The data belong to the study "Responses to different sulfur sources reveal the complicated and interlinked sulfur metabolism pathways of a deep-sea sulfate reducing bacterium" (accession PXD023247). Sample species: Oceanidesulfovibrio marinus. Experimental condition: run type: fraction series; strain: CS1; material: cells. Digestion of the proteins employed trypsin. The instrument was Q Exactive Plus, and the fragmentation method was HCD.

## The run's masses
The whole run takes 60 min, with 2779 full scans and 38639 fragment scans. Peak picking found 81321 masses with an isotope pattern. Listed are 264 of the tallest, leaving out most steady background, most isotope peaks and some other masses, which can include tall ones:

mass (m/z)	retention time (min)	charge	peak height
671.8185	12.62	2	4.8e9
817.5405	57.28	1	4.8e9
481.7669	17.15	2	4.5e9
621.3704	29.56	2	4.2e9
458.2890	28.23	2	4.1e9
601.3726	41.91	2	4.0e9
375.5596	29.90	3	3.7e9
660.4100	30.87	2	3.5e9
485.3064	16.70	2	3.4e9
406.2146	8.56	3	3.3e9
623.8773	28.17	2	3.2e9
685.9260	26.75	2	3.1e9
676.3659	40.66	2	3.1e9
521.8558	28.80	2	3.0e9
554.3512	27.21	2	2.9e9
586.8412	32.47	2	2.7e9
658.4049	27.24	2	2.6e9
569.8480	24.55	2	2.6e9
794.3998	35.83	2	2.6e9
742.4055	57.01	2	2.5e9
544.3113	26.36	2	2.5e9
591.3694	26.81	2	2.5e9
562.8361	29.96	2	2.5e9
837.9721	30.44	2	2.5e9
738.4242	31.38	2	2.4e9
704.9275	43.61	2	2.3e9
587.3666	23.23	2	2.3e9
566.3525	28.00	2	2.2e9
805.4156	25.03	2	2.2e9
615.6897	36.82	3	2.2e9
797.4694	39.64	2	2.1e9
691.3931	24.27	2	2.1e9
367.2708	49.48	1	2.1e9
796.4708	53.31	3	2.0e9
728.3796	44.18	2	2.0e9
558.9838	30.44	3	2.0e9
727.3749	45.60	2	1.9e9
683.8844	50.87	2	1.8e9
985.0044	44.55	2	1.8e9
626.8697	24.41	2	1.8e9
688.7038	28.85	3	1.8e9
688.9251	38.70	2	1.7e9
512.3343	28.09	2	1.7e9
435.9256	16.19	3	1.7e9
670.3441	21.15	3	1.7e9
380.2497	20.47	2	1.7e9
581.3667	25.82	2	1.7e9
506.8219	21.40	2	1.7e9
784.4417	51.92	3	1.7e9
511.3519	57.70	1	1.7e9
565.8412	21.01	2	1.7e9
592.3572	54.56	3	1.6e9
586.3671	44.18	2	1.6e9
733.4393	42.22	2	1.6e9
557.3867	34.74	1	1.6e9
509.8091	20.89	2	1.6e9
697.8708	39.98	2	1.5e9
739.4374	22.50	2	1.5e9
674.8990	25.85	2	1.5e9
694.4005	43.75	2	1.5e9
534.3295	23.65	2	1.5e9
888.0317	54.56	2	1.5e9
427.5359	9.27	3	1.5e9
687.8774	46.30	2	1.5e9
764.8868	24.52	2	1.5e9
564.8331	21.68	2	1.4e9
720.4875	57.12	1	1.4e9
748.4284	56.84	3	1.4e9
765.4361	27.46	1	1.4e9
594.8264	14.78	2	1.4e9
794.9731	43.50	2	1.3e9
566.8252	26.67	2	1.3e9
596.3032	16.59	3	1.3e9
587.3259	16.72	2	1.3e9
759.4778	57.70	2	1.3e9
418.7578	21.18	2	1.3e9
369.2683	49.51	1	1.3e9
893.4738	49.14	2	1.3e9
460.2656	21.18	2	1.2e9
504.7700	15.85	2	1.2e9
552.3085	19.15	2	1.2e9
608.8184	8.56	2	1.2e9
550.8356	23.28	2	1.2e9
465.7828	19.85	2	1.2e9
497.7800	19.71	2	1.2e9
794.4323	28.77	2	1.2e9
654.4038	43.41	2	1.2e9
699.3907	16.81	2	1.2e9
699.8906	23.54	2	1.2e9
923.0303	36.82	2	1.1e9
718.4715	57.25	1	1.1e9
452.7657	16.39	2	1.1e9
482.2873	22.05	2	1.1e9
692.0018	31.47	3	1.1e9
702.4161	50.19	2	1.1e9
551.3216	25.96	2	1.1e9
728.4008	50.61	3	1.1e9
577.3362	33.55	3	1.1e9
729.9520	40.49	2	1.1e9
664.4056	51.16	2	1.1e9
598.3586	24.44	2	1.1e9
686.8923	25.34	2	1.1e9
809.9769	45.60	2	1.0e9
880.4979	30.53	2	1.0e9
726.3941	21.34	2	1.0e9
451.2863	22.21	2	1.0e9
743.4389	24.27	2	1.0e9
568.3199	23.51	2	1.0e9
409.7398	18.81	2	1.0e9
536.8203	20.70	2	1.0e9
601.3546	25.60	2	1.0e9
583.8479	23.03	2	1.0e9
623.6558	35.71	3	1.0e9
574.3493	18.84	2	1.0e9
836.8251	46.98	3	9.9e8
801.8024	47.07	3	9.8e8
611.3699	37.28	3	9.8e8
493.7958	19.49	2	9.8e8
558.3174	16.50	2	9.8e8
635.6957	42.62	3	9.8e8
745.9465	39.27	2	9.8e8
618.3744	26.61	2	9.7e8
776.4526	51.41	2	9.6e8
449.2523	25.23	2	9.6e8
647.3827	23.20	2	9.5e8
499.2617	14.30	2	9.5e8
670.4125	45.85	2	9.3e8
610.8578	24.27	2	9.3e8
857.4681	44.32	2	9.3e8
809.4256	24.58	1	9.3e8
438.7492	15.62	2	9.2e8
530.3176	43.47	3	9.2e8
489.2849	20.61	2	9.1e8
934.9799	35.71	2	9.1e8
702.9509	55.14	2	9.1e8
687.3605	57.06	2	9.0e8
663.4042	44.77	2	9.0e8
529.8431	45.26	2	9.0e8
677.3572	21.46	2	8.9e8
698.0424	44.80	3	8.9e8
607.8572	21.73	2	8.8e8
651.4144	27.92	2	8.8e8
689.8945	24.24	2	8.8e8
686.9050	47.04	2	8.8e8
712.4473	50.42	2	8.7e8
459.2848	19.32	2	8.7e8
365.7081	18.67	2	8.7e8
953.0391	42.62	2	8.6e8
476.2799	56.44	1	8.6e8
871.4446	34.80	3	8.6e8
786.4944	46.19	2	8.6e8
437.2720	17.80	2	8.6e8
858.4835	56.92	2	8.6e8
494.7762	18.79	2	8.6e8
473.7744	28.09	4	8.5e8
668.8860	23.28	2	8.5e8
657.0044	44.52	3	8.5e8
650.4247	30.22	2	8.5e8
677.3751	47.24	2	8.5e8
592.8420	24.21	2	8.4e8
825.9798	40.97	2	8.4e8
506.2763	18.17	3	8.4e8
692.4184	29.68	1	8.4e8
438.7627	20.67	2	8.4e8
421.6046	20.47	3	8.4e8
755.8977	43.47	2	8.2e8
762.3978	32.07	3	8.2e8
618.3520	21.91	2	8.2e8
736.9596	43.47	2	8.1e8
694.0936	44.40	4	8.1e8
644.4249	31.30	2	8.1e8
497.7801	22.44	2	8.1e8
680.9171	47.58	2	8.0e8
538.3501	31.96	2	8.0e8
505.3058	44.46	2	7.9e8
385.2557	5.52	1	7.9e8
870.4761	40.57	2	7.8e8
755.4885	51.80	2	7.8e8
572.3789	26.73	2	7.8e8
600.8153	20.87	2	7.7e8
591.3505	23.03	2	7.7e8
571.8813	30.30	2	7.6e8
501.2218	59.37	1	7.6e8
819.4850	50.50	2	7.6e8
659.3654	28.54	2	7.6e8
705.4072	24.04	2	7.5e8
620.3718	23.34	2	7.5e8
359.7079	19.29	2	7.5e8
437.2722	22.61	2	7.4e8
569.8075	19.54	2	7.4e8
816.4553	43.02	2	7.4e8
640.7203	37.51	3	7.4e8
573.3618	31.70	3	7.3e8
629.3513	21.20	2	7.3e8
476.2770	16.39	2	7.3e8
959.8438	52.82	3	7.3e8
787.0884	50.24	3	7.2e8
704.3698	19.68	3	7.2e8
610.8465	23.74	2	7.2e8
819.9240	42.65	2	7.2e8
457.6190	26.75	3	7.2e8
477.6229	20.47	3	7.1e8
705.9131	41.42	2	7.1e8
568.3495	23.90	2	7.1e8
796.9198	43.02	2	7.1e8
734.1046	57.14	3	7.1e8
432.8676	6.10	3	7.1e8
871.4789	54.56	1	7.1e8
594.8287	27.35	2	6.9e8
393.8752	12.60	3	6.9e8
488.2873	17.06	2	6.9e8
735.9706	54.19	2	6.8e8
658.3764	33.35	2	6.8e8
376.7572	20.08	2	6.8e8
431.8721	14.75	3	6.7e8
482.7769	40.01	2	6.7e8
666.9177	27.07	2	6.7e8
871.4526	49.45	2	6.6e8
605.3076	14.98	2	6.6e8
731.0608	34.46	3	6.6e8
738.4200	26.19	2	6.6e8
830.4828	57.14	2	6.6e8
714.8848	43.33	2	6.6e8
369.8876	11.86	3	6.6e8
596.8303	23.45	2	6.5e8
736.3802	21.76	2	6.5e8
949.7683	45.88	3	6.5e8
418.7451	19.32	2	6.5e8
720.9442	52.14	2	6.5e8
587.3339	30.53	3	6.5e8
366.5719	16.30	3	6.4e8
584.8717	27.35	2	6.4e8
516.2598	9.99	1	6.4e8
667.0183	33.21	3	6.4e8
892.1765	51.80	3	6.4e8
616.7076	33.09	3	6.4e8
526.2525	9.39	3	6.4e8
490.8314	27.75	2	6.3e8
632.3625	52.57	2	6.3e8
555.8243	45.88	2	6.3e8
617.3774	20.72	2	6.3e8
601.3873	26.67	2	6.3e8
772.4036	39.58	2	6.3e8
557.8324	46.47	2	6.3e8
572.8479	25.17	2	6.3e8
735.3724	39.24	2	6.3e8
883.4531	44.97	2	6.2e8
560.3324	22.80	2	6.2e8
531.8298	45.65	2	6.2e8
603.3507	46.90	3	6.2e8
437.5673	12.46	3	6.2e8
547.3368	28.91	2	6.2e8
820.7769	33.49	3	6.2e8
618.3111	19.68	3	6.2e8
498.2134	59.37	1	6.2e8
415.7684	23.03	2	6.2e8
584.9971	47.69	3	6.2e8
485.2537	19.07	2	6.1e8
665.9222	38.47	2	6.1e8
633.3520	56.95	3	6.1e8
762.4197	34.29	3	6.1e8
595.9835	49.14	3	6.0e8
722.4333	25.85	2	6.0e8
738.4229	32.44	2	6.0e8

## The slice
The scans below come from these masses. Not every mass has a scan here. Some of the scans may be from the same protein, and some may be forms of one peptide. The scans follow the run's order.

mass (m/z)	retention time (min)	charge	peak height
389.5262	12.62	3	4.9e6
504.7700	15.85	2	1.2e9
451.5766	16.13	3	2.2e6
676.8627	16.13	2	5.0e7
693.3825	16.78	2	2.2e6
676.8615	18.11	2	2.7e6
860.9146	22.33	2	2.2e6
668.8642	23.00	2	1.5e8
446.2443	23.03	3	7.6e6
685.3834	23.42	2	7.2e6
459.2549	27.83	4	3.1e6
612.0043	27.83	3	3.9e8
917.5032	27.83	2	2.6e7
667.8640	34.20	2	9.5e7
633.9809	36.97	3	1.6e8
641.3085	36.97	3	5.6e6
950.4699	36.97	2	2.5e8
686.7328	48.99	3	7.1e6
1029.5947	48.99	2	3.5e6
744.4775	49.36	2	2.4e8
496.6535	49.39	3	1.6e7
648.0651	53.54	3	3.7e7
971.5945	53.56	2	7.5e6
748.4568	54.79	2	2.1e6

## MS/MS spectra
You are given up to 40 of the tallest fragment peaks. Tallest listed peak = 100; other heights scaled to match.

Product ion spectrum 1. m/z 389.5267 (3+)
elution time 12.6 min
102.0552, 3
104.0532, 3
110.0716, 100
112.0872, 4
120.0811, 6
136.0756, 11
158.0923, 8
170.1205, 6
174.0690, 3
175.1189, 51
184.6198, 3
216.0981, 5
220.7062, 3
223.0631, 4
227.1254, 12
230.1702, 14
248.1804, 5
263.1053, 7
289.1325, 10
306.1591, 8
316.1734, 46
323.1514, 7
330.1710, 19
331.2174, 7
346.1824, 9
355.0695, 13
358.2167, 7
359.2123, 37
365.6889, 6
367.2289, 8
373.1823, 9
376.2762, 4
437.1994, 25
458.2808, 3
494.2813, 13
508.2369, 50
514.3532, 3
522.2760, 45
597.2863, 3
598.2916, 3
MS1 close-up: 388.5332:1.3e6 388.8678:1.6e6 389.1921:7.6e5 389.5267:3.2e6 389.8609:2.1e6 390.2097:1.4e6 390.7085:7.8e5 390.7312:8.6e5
Peak labels:
175.12: y1+
306.16: y2+
437.20: y3+
508.24: y4+
323.15: y5++
359.21: b1+
522.28: b2+
330.17: b3++
365.69: b4++
158.09: y1-NH3+
289.13: y2-NH3+
331.22: a1+
494.28: a2+
102.06: Imm-E
104.05: Imm-M
110.07: Imm-H
112.09: Imm-R-NH3
136.08: Imm-Y
230.17: tag ion
Likeliest peptide: [TMT6plex]-EYHAMMR - 0.99

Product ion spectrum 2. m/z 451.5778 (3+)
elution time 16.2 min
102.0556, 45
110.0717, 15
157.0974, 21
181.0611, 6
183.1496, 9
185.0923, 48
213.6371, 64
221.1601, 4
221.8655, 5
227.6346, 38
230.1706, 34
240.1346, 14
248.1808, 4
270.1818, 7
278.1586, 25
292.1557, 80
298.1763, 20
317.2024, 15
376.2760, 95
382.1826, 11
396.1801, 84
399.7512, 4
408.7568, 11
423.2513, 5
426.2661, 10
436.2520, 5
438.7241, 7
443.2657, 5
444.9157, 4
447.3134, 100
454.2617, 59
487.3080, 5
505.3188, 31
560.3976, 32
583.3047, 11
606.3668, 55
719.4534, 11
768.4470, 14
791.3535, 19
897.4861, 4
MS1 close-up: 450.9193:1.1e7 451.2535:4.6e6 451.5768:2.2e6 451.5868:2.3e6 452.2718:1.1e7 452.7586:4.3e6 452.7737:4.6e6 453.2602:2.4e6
Peak labels:
376.28: y1+
505.32: y2+
487.31: y2-H2O+
102.06: Imm-E
230.17: tag ion
Likeliest peptide: [TMT6plex]-EM[Oxidation]DNIEK[TMT6plex] - 0.90

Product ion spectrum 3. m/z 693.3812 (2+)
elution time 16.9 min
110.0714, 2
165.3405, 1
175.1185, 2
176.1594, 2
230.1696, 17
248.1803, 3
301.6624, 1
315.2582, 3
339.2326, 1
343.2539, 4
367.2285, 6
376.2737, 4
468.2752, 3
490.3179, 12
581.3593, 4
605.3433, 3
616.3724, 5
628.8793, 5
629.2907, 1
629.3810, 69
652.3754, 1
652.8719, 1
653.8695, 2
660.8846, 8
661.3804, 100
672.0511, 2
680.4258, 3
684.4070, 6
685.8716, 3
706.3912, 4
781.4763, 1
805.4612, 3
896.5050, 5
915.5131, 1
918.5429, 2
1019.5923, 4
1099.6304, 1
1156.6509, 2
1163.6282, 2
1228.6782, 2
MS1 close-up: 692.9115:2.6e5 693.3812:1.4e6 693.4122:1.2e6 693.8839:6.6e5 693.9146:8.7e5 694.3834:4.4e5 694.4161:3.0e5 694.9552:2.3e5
Peak labels:
376.27: y1+
343.25: b1+
661.38: y4-NH3+
315.26: a1+
230.17: tag ion
Likeliest peptide: [TMT6plex]-LM[Oxidation]M[Oxidation]ASNTK[TMT6plex] - 0.90

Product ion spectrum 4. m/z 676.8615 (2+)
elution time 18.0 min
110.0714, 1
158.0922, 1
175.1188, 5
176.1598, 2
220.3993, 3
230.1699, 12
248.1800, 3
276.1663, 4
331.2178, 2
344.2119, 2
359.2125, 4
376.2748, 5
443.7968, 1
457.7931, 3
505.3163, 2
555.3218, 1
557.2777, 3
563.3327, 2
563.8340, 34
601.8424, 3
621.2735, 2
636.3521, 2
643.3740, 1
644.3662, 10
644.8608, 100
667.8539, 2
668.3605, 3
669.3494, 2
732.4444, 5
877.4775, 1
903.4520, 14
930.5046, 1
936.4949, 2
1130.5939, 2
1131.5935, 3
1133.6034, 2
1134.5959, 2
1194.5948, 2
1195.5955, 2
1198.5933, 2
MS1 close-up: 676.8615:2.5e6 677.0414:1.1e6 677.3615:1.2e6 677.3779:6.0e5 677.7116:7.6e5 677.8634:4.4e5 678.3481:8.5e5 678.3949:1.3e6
Peak labels:
376.27: y1+
505.32: y2+
732.44: y4+
359.21: b1+
621.27: b3+
930.50: y6-CH4SO+
557.28: b3-CH4SO+
331.22: a1+
644.86: precursor-CH4SO++
667.85: precursor-H2O++
230.17: tag ion
Likeliest peptide: [TMT6plex]-EM[Oxidation]DNIEK[TMT6plex] - 0.90

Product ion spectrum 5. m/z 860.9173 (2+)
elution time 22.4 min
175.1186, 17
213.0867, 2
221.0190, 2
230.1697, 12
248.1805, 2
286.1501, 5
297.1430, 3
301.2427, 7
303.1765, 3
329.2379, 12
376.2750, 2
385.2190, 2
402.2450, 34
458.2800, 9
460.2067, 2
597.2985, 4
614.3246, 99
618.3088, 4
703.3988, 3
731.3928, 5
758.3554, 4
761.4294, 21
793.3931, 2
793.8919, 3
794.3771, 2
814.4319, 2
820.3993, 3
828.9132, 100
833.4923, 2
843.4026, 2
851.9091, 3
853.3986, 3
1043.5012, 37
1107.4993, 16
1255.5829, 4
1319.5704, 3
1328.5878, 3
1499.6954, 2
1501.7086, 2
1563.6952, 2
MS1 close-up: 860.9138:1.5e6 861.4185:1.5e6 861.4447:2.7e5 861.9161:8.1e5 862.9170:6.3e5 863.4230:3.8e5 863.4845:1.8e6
Peak labels:
175.12: y1+
303.18: y2+
402.25: y3+
614.32: y5+
329.24: b1+
458.28: b2+
618.31: b3+
731.39: b4+
1107.50: b7+
1319.57: b9+
286.15: y2-NH3+
385.22: y3-NH3+
597.30: y5-NH3+
1328.59: y11-CH4SO+
814.43: b5-CH4SO+
1043.50: b7-CH4SO+
1255.58: b9-CH4SO+
301.24: a1+
703.40: a4+
828.91: precursor-CH4SO++
851.91: precursor-H2O++
213.09: DP internal
230.17: tag ion
Likeliest peptide: [TMT6plex]-VEC[Carbamidomethyl]LM[Oxidation]NDPDVQR - 0.99

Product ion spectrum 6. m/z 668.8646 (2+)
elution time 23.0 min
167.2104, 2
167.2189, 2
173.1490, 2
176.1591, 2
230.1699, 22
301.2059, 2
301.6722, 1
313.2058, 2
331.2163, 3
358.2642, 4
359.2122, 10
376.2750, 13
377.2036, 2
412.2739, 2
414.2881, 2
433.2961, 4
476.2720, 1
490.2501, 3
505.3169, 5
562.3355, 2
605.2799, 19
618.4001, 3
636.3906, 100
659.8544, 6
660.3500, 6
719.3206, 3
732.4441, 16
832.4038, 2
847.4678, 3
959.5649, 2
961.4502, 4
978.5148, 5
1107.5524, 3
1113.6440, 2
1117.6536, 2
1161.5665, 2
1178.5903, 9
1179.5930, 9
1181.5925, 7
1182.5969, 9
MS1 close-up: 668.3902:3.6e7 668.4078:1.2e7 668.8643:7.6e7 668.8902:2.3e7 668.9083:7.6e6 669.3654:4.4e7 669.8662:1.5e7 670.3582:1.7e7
Compared with scan 4, the neutral mass is about 15.99 Da lighter. The peaks in common include scan 4's b1+, y1+, y2+ and y4+. Moved by the same mass: that scan's b3+ to 605.28.
Peak labels:
376.28: y1+
505.32: y2+
618.40: y3+
732.44: y4+
847.47: y5+
978.51: y6+
359.21: b1+
490.25: b2+
605.28: b3+
719.32: b4+
832.40: b5+
961.45: b6+
358.26: y1-H2O+
331.22: a1+
659.85: precursor-H2O++
660.35: precursor-NH3++
230.17: tag ion
Likeliest peptide: [TMT6plex]-EMDNIEK[TMT6plex] - 0.99

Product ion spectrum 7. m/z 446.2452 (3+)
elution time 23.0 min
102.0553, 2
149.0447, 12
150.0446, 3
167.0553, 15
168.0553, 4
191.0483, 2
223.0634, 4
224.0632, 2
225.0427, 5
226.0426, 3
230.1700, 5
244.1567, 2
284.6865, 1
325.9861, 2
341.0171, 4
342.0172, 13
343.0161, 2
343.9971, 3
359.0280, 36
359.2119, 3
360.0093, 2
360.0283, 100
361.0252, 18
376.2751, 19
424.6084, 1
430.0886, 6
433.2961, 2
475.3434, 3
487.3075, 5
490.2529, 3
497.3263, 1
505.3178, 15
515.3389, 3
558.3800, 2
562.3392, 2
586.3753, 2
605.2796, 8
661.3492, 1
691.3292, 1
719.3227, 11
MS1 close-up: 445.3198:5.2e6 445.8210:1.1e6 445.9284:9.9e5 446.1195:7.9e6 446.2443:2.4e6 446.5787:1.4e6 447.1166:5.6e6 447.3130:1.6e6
Same neutral mass as scan 6, in a different charge state and at about the same time. Recurring here: that scan's b1+, b2+, b3+, b4+, y1+ and y2+.
Peak labels:
376.28: y1+
505.32: y2+
359.21: b1+
490.25: b2+
605.28: b3+
719.32: b4+
487.31: y2-H2O+
244.16: y2-H2O++
691.33: a4+
102.06: Imm-E
230.17: tag ion
Likeliest peptide: [TMT6plex]-EMDNIEK[TMT6plex] - 0.99

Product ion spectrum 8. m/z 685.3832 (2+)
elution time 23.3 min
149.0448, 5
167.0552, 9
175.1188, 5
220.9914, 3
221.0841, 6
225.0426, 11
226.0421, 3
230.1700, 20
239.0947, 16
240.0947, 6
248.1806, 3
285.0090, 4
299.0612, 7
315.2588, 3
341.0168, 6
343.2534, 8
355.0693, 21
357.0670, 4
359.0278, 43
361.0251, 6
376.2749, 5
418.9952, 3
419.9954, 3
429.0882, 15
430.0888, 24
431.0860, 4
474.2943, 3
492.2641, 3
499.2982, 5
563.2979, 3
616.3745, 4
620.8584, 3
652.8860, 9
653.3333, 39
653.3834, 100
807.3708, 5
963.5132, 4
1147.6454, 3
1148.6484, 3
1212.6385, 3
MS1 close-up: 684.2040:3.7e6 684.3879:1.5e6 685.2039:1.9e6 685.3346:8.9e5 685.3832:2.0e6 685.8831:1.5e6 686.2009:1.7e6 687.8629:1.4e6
Peak labels:
376.27: y1+
343.25: b1+
474.29: b2+
963.51: y7-CH4SO+
315.26: a1+
653.38: precursor-CH4SO++
230.17: tag ion
Likeliest peptide: [TMT6plex]-LMM[Oxidation]ASNTK[TMT6plex] - 0.90

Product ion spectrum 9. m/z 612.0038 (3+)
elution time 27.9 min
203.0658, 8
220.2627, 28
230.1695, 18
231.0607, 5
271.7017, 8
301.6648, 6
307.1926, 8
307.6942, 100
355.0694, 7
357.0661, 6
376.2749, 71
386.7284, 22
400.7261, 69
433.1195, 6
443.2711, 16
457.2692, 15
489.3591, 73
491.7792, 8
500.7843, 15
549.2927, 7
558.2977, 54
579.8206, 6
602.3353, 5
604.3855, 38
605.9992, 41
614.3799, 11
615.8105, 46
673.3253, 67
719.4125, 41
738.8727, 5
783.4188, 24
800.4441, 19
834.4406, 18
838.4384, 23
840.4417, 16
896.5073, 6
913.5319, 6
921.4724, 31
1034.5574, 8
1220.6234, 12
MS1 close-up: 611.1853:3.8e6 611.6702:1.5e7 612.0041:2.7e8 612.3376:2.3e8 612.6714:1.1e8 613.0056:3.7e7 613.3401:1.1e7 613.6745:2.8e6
Peak labels:
376.27: y1+
489.36: y2+
604.39: y3+
719.41: y4+
834.44: y5+
921.47: y6+
1034.56: y7+
1220.62: y9+
614.38: b3+
307.69: b3++
800.44: b5+
400.73: b5++
913.53: b6+
457.27: b6++
500.78: b7++
558.30: b8++
615.81: b9++
673.33: b10++
783.42: b5-NH3+
896.51: b6-NH3+
491.78: b7-H2O++
549.29: b8-H2O++
606.00: precursor-H2O+++
203.07: SD internal
231.06: DD internal
433.12: SDDD internal
230.17: tag ion
Likeliest peptide: [TMT6plex]-RLDGEISDDDLK[TMT6plex] - 0.99

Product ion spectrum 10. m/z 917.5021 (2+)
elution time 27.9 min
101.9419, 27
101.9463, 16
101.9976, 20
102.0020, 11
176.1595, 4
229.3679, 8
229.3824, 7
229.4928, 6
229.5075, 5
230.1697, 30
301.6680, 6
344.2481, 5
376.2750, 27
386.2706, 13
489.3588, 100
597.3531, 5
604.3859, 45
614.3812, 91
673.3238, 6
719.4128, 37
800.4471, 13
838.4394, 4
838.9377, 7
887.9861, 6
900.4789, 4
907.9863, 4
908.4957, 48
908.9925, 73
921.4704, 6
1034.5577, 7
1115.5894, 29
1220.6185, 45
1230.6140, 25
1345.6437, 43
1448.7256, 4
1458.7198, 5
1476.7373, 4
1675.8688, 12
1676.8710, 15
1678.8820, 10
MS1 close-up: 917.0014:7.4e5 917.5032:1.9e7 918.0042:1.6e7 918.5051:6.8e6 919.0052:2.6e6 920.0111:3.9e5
The same neutral mass as scan 9, at another charge and at about the same time. The peaks in common include that scan's b10++, y1+, y2+, y3+, y4+, y6+, y7+ and y9+.
Peak labels:
376.28: y1+
489.36: y2+
604.39: y3+
719.41: y4+
921.47: y6+
1034.56: y7+
1220.62: y9+
1448.73: y11+
386.27: b1+
614.38: b3+
800.45: b5+
1115.59: b8+
1230.61: b9+
1345.64: b10+
673.32: b10++
1458.72: b11+
597.35: b3-NH3+
908.50: precursor-H2O++
908.99: precursor-NH3++
230.17: tag ion
Likeliest peptide: [TMT6plex]-RLDGEISDDDLK[TMT6plex] - 0.99

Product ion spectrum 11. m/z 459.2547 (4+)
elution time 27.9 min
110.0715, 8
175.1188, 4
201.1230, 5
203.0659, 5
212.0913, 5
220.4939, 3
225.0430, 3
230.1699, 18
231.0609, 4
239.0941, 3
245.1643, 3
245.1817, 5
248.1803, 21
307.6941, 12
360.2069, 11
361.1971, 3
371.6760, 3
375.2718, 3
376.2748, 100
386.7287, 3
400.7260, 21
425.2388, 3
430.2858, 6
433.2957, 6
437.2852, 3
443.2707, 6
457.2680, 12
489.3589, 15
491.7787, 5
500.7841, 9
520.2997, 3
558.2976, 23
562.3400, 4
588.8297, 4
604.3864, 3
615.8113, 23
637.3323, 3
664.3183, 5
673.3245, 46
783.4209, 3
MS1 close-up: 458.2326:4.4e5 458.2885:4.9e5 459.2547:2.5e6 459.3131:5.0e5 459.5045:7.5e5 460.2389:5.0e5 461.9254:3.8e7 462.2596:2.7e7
Same neutral mass as scan 10, at another charge and at about the same time. Recurring here: scan 10's b10++, y1+, y2+ and y3+.
Peak labels:
376.27: y1+
489.36: y2+
245.18: y2++
604.39: y3+
360.21: y4++
307.69: b3++
400.73: b5++
457.27: b6++
500.78: b7++
558.30: b8++
615.81: b9++
673.32: b10++
783.42: b5-NH3+
491.78: b7-H2O++
664.32: b10-H2O++
201.12: IS internal
203.07: SD internal
231.06: DD internal
230.17: tag ion
Likeliest peptide: [TMT6plex]-RLDGEISDDDLK[TMT6plex] - 0.99

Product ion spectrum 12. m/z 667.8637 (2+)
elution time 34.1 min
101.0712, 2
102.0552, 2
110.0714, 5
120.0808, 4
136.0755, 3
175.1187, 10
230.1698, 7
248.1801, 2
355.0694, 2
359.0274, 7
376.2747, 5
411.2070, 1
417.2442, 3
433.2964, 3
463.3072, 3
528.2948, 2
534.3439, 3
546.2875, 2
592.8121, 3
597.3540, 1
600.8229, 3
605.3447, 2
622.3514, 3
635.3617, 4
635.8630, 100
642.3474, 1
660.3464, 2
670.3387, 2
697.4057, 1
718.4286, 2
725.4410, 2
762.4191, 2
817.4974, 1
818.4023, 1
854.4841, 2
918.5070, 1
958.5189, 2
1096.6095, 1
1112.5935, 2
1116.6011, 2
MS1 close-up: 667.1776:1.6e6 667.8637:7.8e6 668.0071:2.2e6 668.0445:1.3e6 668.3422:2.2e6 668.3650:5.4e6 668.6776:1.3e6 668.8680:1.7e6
Peak labels:
175.12: y1+
417.24: y3+
546.29: y4+
958.52: y8+
725.44: b5-CH4SO+
854.48: b6-CH4SO+
1096.61: b8-CH4SO+
635.86: precursor-CH4SO++
102.06: Imm-E
230.17: tag ion
Likeliest peptide: [TMT6plex]-M[Oxidation]ALVEELER - 0.90

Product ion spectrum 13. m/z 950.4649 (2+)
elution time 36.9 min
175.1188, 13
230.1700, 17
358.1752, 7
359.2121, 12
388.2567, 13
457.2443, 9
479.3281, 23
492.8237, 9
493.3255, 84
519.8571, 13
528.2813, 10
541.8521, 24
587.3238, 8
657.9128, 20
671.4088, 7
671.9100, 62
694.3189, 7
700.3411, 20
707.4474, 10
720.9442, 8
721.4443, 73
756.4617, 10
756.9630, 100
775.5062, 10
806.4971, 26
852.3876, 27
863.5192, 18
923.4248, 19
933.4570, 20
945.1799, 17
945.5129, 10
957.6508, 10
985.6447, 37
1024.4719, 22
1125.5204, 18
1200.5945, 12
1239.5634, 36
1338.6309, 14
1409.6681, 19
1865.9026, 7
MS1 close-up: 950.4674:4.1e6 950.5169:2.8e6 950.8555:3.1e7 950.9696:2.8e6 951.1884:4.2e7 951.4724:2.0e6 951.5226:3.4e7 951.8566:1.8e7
Peak labels:
175.12: y1+
700.34: y5+
359.21: b1+
587.32: b3+
1200.59: b8+
230.17: tag ion
Likeliest peptide: [TMT6plex]-EVEQLEQDYSQFR - 0.90
Probable second peptide in the scan: [TMT6plex]-STK[TMT6plex]PLPPYVAVNTTAGTASEMTR (3+, m/z 950.86): y6+ 694.32, b3+ 775.51, y8+ 852.39, y9+ 923.42, b5+ 985.64, y10+ 1024.47, y11+ 1125.52, y12+ 1239.56, y13+ 1338.63, y14+ 1409.67, y18+ 1865.90

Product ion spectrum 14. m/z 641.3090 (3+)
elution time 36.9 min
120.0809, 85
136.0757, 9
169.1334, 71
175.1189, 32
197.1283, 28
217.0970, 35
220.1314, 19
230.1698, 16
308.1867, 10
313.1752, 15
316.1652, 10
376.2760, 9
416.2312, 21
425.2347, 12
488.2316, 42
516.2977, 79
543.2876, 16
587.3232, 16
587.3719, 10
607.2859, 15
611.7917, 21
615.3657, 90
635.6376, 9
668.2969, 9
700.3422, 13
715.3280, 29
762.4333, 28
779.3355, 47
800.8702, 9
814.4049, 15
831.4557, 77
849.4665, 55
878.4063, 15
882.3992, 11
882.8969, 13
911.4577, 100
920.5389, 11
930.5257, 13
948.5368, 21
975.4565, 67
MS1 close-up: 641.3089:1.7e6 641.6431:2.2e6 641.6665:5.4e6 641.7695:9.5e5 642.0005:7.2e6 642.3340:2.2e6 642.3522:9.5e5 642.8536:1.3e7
Peak labels: none
Likeliest peptide: no reliable match

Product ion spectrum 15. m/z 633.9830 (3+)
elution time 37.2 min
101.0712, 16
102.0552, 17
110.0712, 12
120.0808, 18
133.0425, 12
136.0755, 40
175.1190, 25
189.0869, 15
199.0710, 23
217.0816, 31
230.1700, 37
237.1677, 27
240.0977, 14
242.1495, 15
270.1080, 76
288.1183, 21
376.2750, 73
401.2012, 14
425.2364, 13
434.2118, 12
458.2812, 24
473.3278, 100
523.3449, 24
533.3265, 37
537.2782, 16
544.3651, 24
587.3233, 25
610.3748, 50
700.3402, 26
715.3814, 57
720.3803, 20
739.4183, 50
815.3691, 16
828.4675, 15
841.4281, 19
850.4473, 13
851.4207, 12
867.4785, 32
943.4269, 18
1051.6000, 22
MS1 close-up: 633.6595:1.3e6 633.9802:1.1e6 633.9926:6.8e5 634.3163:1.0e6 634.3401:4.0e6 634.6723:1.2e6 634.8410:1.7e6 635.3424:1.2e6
Same neutral mass as scan 13, in a different charge state and at about the same time. Shared peaks include scan 13's b3+, y1+ and y5+.
Peak labels:
175.12: y1+
537.28: y4+
700.34: y5+
815.37: y6+
943.43: y7+
458.28: b2+
587.32: b3+
715.38: b4+
828.47: b5+
101.07: Imm-Q
102.06: Imm-E
120.08: Imm-F
136.08: Imm-Y
230.17: tag ion
Likeliest peptide: [TMT6plex]-EVEQLEQDYSQFR - 0.99

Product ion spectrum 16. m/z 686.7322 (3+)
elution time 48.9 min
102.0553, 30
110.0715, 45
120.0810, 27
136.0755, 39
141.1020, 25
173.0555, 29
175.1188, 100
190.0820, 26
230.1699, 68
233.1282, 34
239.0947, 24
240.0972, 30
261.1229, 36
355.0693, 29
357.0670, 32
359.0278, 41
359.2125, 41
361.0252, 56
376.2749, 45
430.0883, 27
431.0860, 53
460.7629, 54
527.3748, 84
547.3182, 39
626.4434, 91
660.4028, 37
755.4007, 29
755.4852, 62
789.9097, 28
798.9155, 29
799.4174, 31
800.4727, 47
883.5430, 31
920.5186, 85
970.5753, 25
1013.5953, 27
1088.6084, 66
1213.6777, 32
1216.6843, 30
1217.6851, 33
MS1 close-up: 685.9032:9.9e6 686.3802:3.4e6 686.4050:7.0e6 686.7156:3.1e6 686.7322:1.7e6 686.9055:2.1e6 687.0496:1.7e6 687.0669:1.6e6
Peak labels:
175.12: y1+
547.32: y5+
660.40: y6+
920.52: y8+
460.76: y8++
1088.61: y10+
527.37: b3+
626.44: b4+
755.49: b5+
883.54: b6+
970.58: b7+
233.13: PY-CO internal
261.12: PY internal
102.06: Imm-E
136.08: Imm-Y
230.17: tag ion
Likeliest peptide: [TMT6plex]-ALLVEQSPAPYITITGR - 0.99

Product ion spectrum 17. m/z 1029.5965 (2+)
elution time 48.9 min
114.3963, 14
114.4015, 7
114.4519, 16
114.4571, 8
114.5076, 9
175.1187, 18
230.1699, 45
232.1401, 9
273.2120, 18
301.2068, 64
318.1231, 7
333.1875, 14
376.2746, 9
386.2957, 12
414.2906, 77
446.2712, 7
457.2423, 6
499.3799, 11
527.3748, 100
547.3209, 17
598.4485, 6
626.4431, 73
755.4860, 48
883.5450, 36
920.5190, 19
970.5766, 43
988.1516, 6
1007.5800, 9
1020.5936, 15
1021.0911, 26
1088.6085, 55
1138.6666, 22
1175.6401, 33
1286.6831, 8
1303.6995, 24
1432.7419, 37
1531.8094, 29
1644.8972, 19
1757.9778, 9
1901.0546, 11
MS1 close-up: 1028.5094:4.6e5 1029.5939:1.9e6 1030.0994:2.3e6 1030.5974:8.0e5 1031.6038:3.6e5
Same neutral mass as scan 16, in a different charge state and at about the same time. Recurring here: that scan's b4+, b5+, b6+, b7+, y1+, y5+, y8+ and y10+.
Peak labels:
175.12: y1+
232.14: y2+
333.19: y3+
446.27: y4+
547.32: y5+
920.52: y8+
1088.61: y10+
1175.64: y11+
1303.70: y12+
1432.74: y13+
1531.81: y14+
1644.90: y15+
1757.98: y16+
301.21: b1+
414.29: b2+
527.37: b3+
626.44: b4+
755.49: b5+
883.55: b6+
970.58: b7+
1138.67: b9+
1286.68: y12-NH3+
273.21: a1+
386.30: a2+
499.38: a3+
598.45: a4+
1020.59: precursor-H2O++
230.17: tag ion
1021.09: precursor-H2O++ isotope
Likeliest peptide: [TMT6plex]-ALLVEQSPAPYITITGR - 0.99

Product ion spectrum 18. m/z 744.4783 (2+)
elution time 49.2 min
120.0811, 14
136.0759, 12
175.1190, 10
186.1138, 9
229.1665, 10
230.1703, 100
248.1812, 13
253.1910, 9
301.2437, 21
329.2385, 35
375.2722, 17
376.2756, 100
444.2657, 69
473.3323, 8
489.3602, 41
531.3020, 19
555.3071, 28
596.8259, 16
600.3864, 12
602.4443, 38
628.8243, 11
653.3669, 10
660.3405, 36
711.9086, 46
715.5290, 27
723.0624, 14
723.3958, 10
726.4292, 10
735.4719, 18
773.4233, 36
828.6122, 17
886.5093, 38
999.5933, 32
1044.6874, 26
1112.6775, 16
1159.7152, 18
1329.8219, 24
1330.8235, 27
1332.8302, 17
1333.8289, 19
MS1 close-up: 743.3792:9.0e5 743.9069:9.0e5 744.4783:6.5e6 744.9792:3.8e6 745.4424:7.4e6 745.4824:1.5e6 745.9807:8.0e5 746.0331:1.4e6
Peak labels:
376.28: y1+
489.36: y2+
602.44: y3+
715.53: y4+
828.61: y5+
1044.69: y7+
1159.72: y8+
329.24: b1+
444.27: b2+
531.30: b3+
660.34: b4+
773.42: b5+
886.51: b6+
999.59: b7+
1112.68: b8+
301.24: a1+
735.47: precursor-H2O++
230.17: tag ion
Likeliest peptide: [TMT6plex]-VDSEIILLK[TMT6plex] - 0.99

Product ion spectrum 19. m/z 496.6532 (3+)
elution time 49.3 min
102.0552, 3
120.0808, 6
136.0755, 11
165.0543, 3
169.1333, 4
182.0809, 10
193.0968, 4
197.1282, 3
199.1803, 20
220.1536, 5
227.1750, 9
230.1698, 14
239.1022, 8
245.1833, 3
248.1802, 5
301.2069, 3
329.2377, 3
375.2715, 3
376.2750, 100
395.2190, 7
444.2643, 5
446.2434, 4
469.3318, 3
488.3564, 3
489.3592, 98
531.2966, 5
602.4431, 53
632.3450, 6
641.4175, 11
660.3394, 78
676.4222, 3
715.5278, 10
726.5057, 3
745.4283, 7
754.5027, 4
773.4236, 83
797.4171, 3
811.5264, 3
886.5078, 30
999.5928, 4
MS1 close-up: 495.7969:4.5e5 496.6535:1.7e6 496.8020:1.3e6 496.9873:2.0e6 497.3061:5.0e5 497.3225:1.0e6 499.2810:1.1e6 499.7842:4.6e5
Same neutral mass as scan 18, at another charge and at about the same time. The peaks in common include that scan's b4+, b5+, b6+, b7+, y1+, y2+, y3+ and y4+.
Peak labels:
376.28: y1+
489.36: y2+
245.18: y2++
602.44: y3+
715.53: y4+
329.24: b1+
444.26: b2+
531.30: b3+
660.34: b4+
773.42: b5+
886.51: b6+
999.59: b7+
632.35: a4+
745.43: a5+
199.18: II-CO internal
227.18: II internal
102.06: Imm-E
230.17: tag ion
Likeliest peptide: [TMT6plex]-VDSEIILLK[TMT6plex] - 0.99

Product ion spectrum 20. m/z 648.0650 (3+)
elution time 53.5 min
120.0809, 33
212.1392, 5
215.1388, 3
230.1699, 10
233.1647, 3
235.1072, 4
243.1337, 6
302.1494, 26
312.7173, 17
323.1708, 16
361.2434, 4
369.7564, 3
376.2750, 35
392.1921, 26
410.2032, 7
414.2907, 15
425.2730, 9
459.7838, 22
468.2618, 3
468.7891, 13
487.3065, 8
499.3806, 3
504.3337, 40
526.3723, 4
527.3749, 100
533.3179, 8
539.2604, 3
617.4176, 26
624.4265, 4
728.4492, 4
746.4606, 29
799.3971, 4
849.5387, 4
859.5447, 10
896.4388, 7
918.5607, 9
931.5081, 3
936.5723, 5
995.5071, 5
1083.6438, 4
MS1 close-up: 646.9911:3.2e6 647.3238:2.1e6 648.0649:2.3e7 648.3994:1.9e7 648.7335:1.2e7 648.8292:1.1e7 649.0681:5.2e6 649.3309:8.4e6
Peak labels:
376.28: y1+
504.33: y2+
617.42: y3+
746.46: y4+
859.54: y5+
414.29: b2+
527.37: b3+
624.43: b4+
849.54: b6+
936.57: b7+
1083.64: b8+
487.31: y2-NH3+
728.45: y4-H2O+
918.56: b7-H2O+
499.38: a3+
215.14: IE-CO internal
235.11: SF internal
243.13: IE internal
323.17: PPQ internal
410.20: PPQS internal
120.08: Imm-F
230.17: tag ion
Likeliest peptide: [TMT6plex]-IAIPPQSFIELQK[TMT6plex] - 0.99

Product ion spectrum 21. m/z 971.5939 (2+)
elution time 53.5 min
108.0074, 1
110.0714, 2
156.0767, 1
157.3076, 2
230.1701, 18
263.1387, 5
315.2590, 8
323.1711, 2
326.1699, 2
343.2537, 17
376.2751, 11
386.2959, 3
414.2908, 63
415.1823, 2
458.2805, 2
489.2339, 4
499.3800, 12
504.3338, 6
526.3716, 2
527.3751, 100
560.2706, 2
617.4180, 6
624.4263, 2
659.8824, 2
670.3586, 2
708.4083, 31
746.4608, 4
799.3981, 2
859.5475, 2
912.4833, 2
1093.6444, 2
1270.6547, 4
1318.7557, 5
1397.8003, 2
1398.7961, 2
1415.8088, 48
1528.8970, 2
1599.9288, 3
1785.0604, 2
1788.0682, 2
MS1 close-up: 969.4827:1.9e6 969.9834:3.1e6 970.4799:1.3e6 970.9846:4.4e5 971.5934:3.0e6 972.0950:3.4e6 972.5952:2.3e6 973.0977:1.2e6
Same neutral mass as scan 20, in a different charge state and at about the same time. The peaks in common include scan 20's b2+, b3+, b4+, y1+, y2+, y3+, y4+ and y5+.
Peak labels:
376.28: y1+
504.33: y2+
617.42: y3+
746.46: y4+
859.55: y5+
1093.64: y7+
1318.76: y9+
659.88: y9++
1415.81: y10+
708.41: y10++
1528.90: y11+
1599.93: y12+
343.25: b1+
414.29: b2+
527.38: b3+
624.43: b4+
1397.80: y10-H2O+
315.26: a1+
386.30: a2+
499.38: a3+
323.17: PPQ internal
670.36: PPQSFI internal
230.17: tag ion
1398.80: y10-H2O+ isotope
Likeliest peptide: [TMT6plex]-IAIPPQSFIELQK[TMT6plex] - 0.99

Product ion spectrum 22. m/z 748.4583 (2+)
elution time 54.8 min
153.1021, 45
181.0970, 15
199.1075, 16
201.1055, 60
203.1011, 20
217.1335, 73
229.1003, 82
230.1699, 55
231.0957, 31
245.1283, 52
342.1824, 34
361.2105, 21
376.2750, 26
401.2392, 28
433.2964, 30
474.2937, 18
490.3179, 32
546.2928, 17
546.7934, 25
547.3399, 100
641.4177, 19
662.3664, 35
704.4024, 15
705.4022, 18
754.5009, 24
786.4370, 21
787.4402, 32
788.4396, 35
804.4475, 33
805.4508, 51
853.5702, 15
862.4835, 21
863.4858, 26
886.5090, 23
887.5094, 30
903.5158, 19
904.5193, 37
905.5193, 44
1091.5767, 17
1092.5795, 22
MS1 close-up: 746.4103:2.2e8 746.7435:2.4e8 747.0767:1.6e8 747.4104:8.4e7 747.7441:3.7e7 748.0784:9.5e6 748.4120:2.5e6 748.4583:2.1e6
Peak labels:
401.24: y4+
641.42: b4+
754.50: b5+
853.57: b6+
230.17: tag ion
Likeliest peptide: [TMT6plex]-NAILLVGNAPTAL - 0.60

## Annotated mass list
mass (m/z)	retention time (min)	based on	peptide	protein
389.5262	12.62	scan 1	[TMT6plex]-EYHAMMR	C4-type zinc ribbon domain-containing protein (A0A6P1ZM74)
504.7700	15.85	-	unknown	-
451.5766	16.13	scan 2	[TMT6plex]-EM[Oxidation]DNIEK[TMT6plex]	C4-type zinc ribbon domain-containing protein (A0A6P1ZM74)
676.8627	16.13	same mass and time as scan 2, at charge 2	[TMT6plex]-EM[Oxidation]DNIEK[TMT6plex]	C4-type zinc ribbon domain-containing protein (A0A6P1ZM74)
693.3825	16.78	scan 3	[TMT6plex]-LM[Oxidation]M[Oxidation]ASNTK[TMT6plex]	C4-type zinc ribbon domain-containing protein (A0A6P1ZM74)
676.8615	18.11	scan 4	[TMT6plex]-EM[Oxidation]DNIEK[TMT6plex]	C4-type zinc ribbon domain-containing protein (A0A6P1ZM74)
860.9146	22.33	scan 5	[TMT6plex]-VEC[Carbamidomethyl]LM[Oxidation]NDPDVQR	Precorrin-8X methylmutase (A0ABX6NFD0)
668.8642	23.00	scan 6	[TMT6plex]-EMDNIEK[TMT6plex]	C4-type zinc ribbon domain-containing protein (A0A6P1ZM74)
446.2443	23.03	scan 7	[TMT6plex]-EMDNIEK[TMT6plex]	C4-type zinc ribbon domain-containing protein (A0A6P1ZM74)
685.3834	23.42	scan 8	[TMT6plex]-LMM[Oxidation]ASNTK[TMT6plex]	C4-type zinc ribbon domain-containing protein (A0A6P1ZM74)
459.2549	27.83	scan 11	[TMT6plex]-RLDGEISDDDLK[TMT6plex]	C4-type zinc ribbon domain-containing protein (A0A6P1ZM74)
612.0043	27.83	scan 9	[TMT6plex]-RLDGEISDDDLK[TMT6plex]	C4-type zinc ribbon domain-containing protein (A0A6P1ZM74)
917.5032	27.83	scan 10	[TMT6plex]-RLDGEISDDDLK[TMT6plex]	C4-type zinc ribbon domain-containing protein (A0A6P1ZM74)
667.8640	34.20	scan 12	[TMT6plex]-M[Oxidation]ALVEELER	C4-type zinc ribbon domain-containing protein (A0A6P1ZM74)
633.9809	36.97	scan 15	[TMT6plex]-EVEQLEQDYSQFR	C4-type zinc ribbon domain-containing protein (A0A6P1ZM74)
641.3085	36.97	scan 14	unknown	-
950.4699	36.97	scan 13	[TMT6plex]-EVEQLEQDYSQFR	C4-type zinc ribbon domain-containing protein (A0A6P1ZM74)
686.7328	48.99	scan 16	[TMT6plex]-ALLVEQSPAPYITITGR	Precorrin-8X methylmutase (A0ABX6NFD0)
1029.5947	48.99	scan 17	[TMT6plex]-ALLVEQSPAPYITITGR	Precorrin-8X methylmutase (A0ABX6NFD0)
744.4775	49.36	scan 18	[TMT6plex]-VDSEIILLK[TMT6plex]	C4-type zinc ribbon domain-containing protein (A0A6P1ZM74)
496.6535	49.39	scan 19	[TMT6plex]-VDSEIILLK[TMT6plex]	C4-type zinc ribbon domain-containing protein (A0A6P1ZM74)
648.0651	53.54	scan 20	[TMT6plex]-IAIPPQSFIELQK[TMT6plex]	C4-type zinc ribbon domain-containing protein (A0A6P1ZM74)
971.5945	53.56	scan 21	[TMT6plex]-IAIPPQSFIELQK[TMT6plex]	C4-type zinc ribbon domain-containing protein (A0A6P1ZM74)
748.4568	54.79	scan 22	[TMT6plex]-NAILLVGNAPTAL (uncertain)	Precorrin-8X methylmutase (A0ABX6NFD0), if the peptide is right

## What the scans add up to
- Scans 1, 2, 3, 4, 6, 7, 8, 9, 10, 11, 12, 13, 15, 18, 19, 20 and 21: 8 peptides of C4-type zinc ribbon domain-containing protein (DQK91_07110, A0A6P1ZM74). These scans cover residues 17-25, 34-46, 65-76, 84-105, 115-123 and 207-219 of its 265 residues.
- Scans 5, 16 and 17: 2 peptides of Precorrin-8X methylmutase (E8L03_10355, A0ABX6NFD0). These scans cover residues 101-112 and 182-198 of its 227 residues. Scan 22 may belong here too.